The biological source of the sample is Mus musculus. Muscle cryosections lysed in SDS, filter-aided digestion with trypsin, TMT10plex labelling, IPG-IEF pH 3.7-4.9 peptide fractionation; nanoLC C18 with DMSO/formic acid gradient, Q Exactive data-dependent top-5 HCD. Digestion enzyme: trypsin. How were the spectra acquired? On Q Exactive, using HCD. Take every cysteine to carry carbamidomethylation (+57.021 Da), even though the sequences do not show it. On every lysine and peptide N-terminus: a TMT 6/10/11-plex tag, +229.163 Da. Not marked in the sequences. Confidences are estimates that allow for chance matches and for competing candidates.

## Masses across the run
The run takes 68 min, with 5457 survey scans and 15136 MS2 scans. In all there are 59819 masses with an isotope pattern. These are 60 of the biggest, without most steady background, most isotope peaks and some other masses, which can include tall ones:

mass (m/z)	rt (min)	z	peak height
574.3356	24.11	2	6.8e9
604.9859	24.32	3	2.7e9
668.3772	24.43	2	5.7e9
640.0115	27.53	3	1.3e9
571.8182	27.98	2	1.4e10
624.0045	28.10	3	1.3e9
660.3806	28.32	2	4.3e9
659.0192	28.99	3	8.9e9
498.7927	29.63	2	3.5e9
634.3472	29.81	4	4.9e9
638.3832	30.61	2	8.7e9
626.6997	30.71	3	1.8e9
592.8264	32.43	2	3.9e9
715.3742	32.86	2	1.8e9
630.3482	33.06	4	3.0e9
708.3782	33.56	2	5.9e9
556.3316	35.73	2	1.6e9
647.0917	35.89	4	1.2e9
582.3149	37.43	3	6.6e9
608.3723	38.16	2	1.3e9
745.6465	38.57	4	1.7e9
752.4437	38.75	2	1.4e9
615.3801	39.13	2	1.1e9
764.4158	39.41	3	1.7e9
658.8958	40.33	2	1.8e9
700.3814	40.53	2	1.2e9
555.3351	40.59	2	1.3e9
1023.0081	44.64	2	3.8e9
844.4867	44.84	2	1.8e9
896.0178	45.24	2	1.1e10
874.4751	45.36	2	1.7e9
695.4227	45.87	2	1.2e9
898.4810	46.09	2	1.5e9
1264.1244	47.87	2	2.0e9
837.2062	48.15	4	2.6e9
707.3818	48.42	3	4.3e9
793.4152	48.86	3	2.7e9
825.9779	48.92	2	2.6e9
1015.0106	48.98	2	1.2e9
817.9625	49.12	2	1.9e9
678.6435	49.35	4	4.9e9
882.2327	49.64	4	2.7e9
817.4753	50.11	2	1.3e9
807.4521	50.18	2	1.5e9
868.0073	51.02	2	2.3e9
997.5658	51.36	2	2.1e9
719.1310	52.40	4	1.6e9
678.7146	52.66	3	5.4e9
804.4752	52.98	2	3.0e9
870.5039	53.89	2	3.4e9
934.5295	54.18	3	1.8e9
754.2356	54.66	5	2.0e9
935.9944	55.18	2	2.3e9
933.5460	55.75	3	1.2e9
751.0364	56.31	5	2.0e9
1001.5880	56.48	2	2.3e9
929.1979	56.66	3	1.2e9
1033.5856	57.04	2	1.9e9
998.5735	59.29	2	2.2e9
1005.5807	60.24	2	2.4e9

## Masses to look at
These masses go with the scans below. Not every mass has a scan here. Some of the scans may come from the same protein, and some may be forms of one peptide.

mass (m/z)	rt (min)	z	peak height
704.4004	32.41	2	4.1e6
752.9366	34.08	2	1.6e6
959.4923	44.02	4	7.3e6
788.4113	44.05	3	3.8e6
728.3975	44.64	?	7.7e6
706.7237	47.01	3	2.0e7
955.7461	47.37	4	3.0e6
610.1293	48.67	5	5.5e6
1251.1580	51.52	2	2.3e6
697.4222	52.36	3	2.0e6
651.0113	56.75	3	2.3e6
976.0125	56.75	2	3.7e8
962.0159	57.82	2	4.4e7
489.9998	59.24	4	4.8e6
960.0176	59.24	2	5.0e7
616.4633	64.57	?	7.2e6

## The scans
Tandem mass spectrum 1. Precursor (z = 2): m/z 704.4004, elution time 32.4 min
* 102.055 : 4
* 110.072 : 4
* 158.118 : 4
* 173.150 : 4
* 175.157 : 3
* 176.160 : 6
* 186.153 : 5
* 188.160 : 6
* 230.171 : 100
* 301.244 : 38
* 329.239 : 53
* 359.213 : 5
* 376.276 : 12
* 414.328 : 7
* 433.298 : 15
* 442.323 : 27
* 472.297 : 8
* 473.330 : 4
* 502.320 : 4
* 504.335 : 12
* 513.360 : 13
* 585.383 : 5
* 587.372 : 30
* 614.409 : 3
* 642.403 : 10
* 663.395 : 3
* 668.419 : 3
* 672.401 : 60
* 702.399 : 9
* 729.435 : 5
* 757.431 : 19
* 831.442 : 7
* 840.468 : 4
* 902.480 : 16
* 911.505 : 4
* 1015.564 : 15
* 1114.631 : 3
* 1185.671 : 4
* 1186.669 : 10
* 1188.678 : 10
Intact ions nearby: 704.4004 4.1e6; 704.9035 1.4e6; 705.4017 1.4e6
ID: VIAEN(deam)M(ox)AGK - 99%
Ion assignments: 102.055 [imm. E], 230.171 [cleaved tag], 301.244 [a1], 329.239 [b1], 376.276 [y1], 414.328 [a2], 433.298 [y2], 442.323 [b2], 504.335 [y3], 513.360 [b3], 587.372 [y4-CH4SO], 614.409 [a4], 642.403 [b4], 672.401 [p-CH4SO²⁺], 702.399 [y5-CH4SO], 729.435 [a5], 757.431 [b5], 831.442 [y6-CH4SO], 840.468 [b6-CH4SO], 902.480 [y7-CH4SO], 911.505 [b7-CH4SO], 1015.564 [y8-CH4SO]

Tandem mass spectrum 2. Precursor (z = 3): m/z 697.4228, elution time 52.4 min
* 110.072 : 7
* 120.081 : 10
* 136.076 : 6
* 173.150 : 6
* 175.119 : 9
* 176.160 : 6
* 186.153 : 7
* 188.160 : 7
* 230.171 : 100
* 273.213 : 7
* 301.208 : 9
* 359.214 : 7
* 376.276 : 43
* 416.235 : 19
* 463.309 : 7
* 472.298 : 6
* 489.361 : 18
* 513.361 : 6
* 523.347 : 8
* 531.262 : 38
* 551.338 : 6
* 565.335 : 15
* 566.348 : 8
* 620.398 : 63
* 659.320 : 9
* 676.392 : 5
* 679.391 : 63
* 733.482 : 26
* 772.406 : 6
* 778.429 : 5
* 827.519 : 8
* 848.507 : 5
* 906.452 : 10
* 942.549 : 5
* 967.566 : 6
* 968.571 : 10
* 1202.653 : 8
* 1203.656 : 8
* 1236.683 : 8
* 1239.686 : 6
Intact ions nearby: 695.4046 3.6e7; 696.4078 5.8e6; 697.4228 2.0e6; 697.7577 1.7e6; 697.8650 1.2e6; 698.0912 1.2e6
ID: AN(deam)DQLKIDIPFK - 99%
Ion assignments: 120.081 [imm. F], 230.171 [cleaved tag], 273.213 [a1], 301.208 [b1], 376.276 [y1], 416.235 [b2], 472.298 [y6-H2O²⁺], 523.347 [y2], 531.262 [b3], 565.335 [b6²⁺], 620.398 [y3], 659.320 [b4], 679.391 [b8²⁺], 733.482 [y4], 772.406 [b5], 848.507 [y5]

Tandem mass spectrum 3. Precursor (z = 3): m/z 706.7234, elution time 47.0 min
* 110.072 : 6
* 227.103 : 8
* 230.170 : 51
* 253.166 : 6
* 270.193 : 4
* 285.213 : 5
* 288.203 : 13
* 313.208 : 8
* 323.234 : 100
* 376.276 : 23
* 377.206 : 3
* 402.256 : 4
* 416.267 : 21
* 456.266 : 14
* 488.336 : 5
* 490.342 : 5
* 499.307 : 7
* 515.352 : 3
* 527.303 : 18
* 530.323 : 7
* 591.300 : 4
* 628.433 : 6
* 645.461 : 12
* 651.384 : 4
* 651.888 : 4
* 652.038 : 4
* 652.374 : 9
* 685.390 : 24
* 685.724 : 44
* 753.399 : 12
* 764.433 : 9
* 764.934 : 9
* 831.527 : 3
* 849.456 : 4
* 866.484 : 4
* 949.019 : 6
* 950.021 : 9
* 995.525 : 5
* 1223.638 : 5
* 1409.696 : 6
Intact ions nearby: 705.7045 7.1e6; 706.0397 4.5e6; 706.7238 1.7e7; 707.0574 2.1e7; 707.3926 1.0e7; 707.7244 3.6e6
ID: M(ox)E(me)APEIELDADLRK - 90%
Ion assignments: 230.170 [cleaved tag], 323.234 [y3²⁺], 376.276 [y1], 377.206 [b1], 416.267 [y5²⁺], 456.266 [b2-CH4SO], 515.352 [y2-NH3], 527.303 [b3-CH4SO], 530.323 [y7²⁺], 591.300 [b3], 628.433 [y3-NH3], 645.461 [y3], 651.384 [y9²⁺], 651.888 [y9²⁺ 13C], 685.390 [p-CH4SO³⁺], 685.724 [p-CH4SO³⁺ 13C], 753.399 [b5-CH4SO], 764.433 [y11²⁺], 764.934 [y11²⁺ 13C], 831.527 [y5], 866.484 [b6-CH4SO], 995.525 [b7-CH4SO], 1223.638 [b9-CH4SO], 1409.696 [b11-CH4SO]

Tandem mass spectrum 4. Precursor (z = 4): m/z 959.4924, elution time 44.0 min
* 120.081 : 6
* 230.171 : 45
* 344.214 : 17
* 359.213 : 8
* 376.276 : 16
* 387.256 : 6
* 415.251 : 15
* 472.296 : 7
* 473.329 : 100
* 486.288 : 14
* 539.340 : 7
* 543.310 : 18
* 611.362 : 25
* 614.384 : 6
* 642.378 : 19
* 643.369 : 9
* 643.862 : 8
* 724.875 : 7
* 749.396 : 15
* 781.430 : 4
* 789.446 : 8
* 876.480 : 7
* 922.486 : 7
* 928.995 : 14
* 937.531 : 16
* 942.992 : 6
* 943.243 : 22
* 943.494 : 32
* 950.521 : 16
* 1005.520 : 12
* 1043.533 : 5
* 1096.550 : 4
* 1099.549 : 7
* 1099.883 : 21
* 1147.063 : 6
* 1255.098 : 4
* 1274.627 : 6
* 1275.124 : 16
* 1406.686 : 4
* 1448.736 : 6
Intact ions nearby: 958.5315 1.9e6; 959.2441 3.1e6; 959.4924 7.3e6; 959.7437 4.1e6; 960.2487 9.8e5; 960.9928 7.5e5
ID: NAAGVFSEPSESTGAITARDEVEPPRISM(ox)DPK picked at isotope +2 - 70%; NAAGVFSEPSESTGAITARDEVEP(ox)PRISMDPK picked at isotope +2 - 10%; NAAGVFSEPSESTGAITARDEVEPP(ox)RISMDPK picked at isotope +2 - 10%
These differ only in where the modification sits.
Ion assignments under the best match: 120.081 [imm. F], 230.171 [cleaved tag], 344.214 [b1], 376.276 [y1], 387.256 [a2], 415.251 [b2], 473.329 [y2], 486.288 [b3], 543.310 [b4], 614.384 [a5], 642.378 [b5], 789.446 [b6], 876.480 [b7], 942.992 [p-CH4SO⁴⁺], 943.243 [p-CH4SO⁴⁺ 13C], 943.494 [p-CH4SO⁴⁺ 13C2], 1005.520 [b8], 1274.627 [b23²⁺], 1275.124 [b23²⁺ 13C]

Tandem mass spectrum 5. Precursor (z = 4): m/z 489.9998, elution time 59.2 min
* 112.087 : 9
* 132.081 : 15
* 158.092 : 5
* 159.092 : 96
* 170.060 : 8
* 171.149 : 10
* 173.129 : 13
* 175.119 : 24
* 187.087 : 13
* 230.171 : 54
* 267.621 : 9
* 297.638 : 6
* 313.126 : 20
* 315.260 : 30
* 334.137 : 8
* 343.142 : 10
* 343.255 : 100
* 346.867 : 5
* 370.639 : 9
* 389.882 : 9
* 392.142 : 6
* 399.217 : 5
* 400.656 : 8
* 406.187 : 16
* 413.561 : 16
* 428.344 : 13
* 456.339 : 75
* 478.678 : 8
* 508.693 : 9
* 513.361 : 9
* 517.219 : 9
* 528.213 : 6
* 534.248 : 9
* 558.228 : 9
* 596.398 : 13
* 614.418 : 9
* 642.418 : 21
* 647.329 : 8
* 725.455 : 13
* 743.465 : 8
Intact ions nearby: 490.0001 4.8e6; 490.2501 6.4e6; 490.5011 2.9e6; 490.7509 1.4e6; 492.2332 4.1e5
ID: LLWTVVSEDIQACR, carrying a calcium ion in place of two protons (+37.947 Da) at an undetermined site - 90%
Ion assignments: 112.087 [imm. R-NH3], 158.092 [y1-NH3], 159.092 [imm. W], 175.119 [y1], 230.171 [cleaved tag], 315.260 [a1], 343.255 [b1], 392.142 [y6-NH3²⁺], 400.656 [y6²⁺], 406.187 [y3], 428.344 [a2], 456.339 [b2], 508.693 [y8²⁺], 517.219 [y4-NH3], 534.248 [y4], 558.228 [y9²⁺], 614.418 [a3], 642.418 [b3], 647.329 [y5], 725.455 [b4-H2O], 743.465 [b4]

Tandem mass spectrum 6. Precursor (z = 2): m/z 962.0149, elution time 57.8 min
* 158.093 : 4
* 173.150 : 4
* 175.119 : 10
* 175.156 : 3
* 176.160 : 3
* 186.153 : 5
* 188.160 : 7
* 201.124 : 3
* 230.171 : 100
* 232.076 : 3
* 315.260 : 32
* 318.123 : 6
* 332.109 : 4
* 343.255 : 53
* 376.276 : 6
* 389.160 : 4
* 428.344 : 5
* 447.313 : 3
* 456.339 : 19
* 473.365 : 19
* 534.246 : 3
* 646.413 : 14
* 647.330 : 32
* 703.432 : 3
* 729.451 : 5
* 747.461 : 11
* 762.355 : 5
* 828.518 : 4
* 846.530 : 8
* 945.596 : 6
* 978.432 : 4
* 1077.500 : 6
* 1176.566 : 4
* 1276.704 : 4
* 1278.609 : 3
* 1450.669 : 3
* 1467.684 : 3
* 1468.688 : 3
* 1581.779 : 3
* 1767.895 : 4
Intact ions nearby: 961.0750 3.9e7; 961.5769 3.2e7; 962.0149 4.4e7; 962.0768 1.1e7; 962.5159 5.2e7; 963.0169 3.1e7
Compared with scan 5, the neutral mass is about 33.95 Da lighter. The peaks in common include that scan's b1, b2, y1, y4 and y5.
ID: LLW(kyn)TVVSEDIQACR - 90%
Ion assignments: 158.093 [y1-NH3], 175.119 [y1], 201.124 [internal TV], 230.171 [cleaved tag], 232.076 [internal AC], 315.260 [a1], 318.123 [y2-NH3], 332.109 [internal SED], 343.255 [b1], 389.160 [y3-NH3], 428.344 [a2], 456.339 [b2], 534.246 [y4], 646.413 [b3], 647.330 [y5], 729.451 [b4-H2O], 747.461 [b4], 762.355 [y6], 828.518 [b5-H2O], 846.530 [b5], 945.596 [b6], 978.432 [y8], 1077.500 [y9], 1176.566 [y10], 1276.704 [b9], 1450.669 [y12-NH3], 1467.684 [y12], 1468.688 [y12 13C]

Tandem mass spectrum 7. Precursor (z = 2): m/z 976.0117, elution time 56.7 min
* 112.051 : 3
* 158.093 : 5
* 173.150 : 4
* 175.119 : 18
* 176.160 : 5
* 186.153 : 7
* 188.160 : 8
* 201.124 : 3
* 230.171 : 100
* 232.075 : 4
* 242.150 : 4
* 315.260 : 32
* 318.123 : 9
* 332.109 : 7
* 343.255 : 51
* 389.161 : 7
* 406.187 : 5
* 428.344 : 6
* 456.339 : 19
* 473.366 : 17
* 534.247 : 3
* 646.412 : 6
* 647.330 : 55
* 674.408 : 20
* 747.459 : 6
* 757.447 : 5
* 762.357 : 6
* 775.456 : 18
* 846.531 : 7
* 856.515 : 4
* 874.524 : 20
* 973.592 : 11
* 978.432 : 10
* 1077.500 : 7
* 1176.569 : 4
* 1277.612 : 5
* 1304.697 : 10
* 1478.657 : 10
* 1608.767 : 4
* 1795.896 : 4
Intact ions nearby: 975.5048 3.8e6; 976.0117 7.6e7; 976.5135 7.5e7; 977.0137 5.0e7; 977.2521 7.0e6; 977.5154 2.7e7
Against scan 5, the neutral mass is about 5.96 Da lighter. The peaks in common include scan 5's b1, b2, y1, y3, y4 and y5.
ID: LLW(diox)TVVSEDIQACR - 90%
Ion assignments: 158.093 [y1-NH3], 175.119 [y1], 201.124 [internal TV], 230.171 [cleaved tag], 232.075 [internal AC], 242.150 [internal IQ], 315.260 [a1], 318.123 [y2-NH3], 332.109 [internal SED], 343.255 [b1], 389.161 [y3-NH3], 406.187 [y3], 428.344 [a2], 456.339 [b2], 534.247 [y4], 646.412 [a3], 647.330 [y5], 674.408 [b3], 747.459 [a4], 757.447 [b4-H2O], 762.357 [y6], 775.456 [b4], 846.531 [a5], 856.515 [b5-H2O], 874.524 [b5], 973.592 [b6], 978.432 [y8], 1077.500 [y9], 1176.569 [y10], 1277.612 [y11], 1304.697 [b9], 1478.657 [y12-NH3], 1608.767 [y13]

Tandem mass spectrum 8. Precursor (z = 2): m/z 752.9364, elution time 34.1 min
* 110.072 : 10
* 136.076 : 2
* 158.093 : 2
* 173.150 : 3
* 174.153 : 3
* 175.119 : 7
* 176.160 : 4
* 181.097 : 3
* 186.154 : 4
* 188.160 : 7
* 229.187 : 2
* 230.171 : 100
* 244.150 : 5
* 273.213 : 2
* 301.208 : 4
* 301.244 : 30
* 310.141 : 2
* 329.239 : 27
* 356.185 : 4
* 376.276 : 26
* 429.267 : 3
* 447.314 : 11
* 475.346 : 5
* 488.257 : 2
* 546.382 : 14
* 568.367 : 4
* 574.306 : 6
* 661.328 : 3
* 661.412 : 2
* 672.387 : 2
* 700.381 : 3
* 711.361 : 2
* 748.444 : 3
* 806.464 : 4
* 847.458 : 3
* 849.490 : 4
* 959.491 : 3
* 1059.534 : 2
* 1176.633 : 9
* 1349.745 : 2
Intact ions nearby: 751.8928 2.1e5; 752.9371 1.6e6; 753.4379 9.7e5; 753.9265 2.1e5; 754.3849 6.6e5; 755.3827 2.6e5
ID: VPTETSDAVK - 99%
Ion assignments: 230.171 [cleaved tag], 301.244 [a1], 329.239 [b1], 376.276 [y1], 475.346 [y2], 546.382 [y3], 661.412 [y4], 748.444 [y5], 849.490 [y6], 959.491 [b7], 1176.633 [y9]

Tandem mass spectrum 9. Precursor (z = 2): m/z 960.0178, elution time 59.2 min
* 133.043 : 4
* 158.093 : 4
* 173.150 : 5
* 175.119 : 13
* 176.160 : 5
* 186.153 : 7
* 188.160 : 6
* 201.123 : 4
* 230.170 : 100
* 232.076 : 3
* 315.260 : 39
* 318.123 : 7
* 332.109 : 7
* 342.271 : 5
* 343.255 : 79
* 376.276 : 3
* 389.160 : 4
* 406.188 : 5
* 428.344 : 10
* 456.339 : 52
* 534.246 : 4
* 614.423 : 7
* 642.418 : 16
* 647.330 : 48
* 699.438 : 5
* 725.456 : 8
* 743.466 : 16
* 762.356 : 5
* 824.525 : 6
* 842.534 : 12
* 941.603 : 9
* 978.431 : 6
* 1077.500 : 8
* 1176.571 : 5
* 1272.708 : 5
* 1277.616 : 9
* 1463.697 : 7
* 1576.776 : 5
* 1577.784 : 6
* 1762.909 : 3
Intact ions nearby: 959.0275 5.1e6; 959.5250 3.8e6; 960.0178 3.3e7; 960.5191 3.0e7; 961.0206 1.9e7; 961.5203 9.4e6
Relative to scan 6, the neutral mass is about 3.99 Da lighter. Recurring here: that scan's b2, y1, y4, y5, y6, y8, y9 and y10. Moved by the same mass: scan 6's b3 to 642.418, b4 to 743.466, b5 to 842.534, b6 to 941.603, b9 to 1272.708.
ID: LLWTVVSEDIQACR - 99%
Ion assignments: 133.043 [imm. C(cam)], 158.093 [y1-NH3], 175.119 [y1], 201.123 [internal TV], 230.170 [cleaved tag], 232.076 [internal AC], 315.260 [a1], 318.123 [y2-NH3], 332.109 [internal SED], 343.255 [b1], 389.160 [y3-NH3], 406.188 [y3], 428.344 [a2], 456.339 [b2], 534.246 [y4], 614.423 [a3], 642.418 [b3], 647.330 [y5], 725.456 [b4-H2O], 743.466 [b4], 762.356 [y6], 824.525 [b5-H2O], 842.534 [b5], 941.603 [b6], 978.431 [y8], 1077.500 [y9], 1176.571 [y10], 1272.708 [b9], 1277.616 [y11], 1463.697 [y12], 1576.776 [y13], 1577.784 [y13 13C]

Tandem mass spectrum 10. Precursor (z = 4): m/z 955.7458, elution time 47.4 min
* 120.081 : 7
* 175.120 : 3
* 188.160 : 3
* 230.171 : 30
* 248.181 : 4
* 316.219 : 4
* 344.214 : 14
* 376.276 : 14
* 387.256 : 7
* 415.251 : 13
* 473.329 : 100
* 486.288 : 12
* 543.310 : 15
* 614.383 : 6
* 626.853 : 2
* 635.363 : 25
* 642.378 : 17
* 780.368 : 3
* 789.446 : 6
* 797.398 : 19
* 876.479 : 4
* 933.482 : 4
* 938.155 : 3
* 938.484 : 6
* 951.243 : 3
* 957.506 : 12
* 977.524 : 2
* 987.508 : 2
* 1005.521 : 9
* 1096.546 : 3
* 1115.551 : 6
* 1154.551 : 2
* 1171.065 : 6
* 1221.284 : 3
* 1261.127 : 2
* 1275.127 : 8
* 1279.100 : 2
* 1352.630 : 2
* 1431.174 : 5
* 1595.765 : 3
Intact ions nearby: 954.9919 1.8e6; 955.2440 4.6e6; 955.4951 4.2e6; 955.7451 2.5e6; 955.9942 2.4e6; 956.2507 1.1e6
ID: NAAGVFSEPSESTGAITARDEVEPPRISMDPK picked at isotope +3 - 90%
Ion assignments: 120.081 [imm. F], 230.171 [cleaved tag], 316.219 [a1], 344.214 [b1], 376.276 [y1], 387.256 [a2], 415.251 [b2], 473.329 [y2], 486.288 [b3], 543.310 [b4], 614.383 [a5], 626.853 [y9-NH3²⁺], 635.363 [y9²⁺], 642.378 [b5], 789.446 [b6], 876.479 [b7], 938.155 [y24³⁺], 938.484 [y24³⁺ 13C], 977.524 [a8], 987.508 [b8-H2O], 1005.521 [b8], 1115.551 [b30³⁺]

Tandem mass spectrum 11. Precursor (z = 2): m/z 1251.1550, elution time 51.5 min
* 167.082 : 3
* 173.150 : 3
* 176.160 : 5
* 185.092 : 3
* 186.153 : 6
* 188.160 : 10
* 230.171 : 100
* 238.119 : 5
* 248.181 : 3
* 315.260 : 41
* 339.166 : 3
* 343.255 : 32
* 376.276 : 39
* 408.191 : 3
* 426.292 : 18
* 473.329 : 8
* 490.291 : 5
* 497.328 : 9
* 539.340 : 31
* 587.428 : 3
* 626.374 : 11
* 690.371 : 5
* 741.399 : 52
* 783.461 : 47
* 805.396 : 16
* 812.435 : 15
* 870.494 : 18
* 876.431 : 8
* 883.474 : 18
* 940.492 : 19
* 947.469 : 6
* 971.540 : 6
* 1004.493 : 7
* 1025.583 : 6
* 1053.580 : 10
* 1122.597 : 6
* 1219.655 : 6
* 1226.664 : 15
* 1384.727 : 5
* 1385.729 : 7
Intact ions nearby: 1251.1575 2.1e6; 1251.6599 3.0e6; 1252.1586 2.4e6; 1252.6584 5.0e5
ID: IM(ox)AEN(deam)AAGISAPSATSPFYK - 99%
Ion assignments: 167.082 [internal PS-H2O], 185.092 [internal PS], 230.171 [cleaved tag], 315.260 [a1], 343.255 [b1], 376.276 [y1], 408.191 [internal PFY], 426.292 [b2-CH4SO], 490.291 [b2], 497.328 [b3-CH4SO], 539.340 [y2], 626.374 [b4-CH4SO], 690.371 [b4], 741.399 [b5-CH4SO], 783.461 [y4], 805.396 [b5], 812.435 [b6-CH4SO], 870.494 [y5], 876.431 [b6], 883.474 [b7-CH4SO], 940.492 [b8-CH4SO], 947.469 [b7], 971.540 [y6], 1004.493 [b8], 1053.580 [b9-CH4SO], 1226.664 [y9], 1384.727 [y11], 1385.729 [y11 13C]

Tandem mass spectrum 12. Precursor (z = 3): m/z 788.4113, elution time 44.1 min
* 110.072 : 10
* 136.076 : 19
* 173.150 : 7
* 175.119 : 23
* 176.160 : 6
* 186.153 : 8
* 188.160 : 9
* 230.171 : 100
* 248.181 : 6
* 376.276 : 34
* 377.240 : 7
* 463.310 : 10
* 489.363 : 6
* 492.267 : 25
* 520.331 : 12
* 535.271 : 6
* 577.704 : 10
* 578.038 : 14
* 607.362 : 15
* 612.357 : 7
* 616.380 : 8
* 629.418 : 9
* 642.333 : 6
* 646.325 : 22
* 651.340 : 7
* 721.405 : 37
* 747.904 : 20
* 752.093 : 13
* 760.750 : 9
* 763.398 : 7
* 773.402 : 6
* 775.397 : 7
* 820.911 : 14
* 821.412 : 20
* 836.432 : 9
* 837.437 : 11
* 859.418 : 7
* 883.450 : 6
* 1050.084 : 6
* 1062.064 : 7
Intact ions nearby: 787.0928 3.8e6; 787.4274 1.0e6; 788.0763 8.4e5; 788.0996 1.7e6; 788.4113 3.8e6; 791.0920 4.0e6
ID: FDSGRYNLTLEN(deam)NSGSK picked at isotope +2 - 90%
Ion assignments: 136.076 [imm. Y], 230.171 [cleaved tag], 376.276 [y1], 377.240 [b1], 463.310 [y2], 492.267 [b2], 520.331 [y3], 535.271 [b7²⁺], 607.362 [y4], 642.333 [b9²⁺], 721.405 [y5], 763.398 [b11²⁺], 775.397 [b5-NH3], 820.911 [b12²⁺], 821.412 [b12²⁺ 13C], 836.432 [y6], 837.437 [y6 13C], 883.450 [y14-NH3²⁺]

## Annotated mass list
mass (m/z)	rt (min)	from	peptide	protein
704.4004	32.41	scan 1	VIAEN(deam)M(ox)AGK	Ttn
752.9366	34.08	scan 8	VPTETSDAVK	Ttn
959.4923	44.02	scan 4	NAAGVFSEPSESTGAITARDEVEPPRISM(ox)DPK picked at isotope +2 (site uncertain)	Ttn
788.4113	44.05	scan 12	FDSGRYNLTLEN(deam)NSGSK picked at isotope +2	Ttn
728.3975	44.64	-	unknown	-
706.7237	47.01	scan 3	M(ox)E(me)APEIELDADLRK	Ttn
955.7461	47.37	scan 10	NAAGVFSEPSESTGAITARDEVEPPRISMDPK picked at isotope +3	Ttn
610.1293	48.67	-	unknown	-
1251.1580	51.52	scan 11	IM(ox)AEN(deam)AAGISAPSATSPFYK	Ttn
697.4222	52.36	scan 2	AN(deam)DQLKIDIPFK	Ttn
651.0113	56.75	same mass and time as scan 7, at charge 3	LLW(diox)TVVSEDIQACR	Ttn
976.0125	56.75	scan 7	LLW(diox)TVVSEDIQACR	Ttn
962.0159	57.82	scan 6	LLW(kyn)TVVSEDIQACR	Ttn
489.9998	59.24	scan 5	LLWTVVSEDIQACR + a calcium ion in place of two protons (+37.947 Da) (site open)	Ttn
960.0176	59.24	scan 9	LLWTVVSEDIQACR	Ttn
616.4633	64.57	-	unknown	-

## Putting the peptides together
- Scans 1, 2, 3, 4, 5, 6, 7, 8, 9, 10, 11 and 12: 8 peptides of Titin (Ttn, A2ASS6). These scans cover residues 22306-22319, 23122-23130, 23518-23537, 24306-24337, 25988-25997, 26891-26904, 26960-26976 and 27197-27208 of its 35213 residues.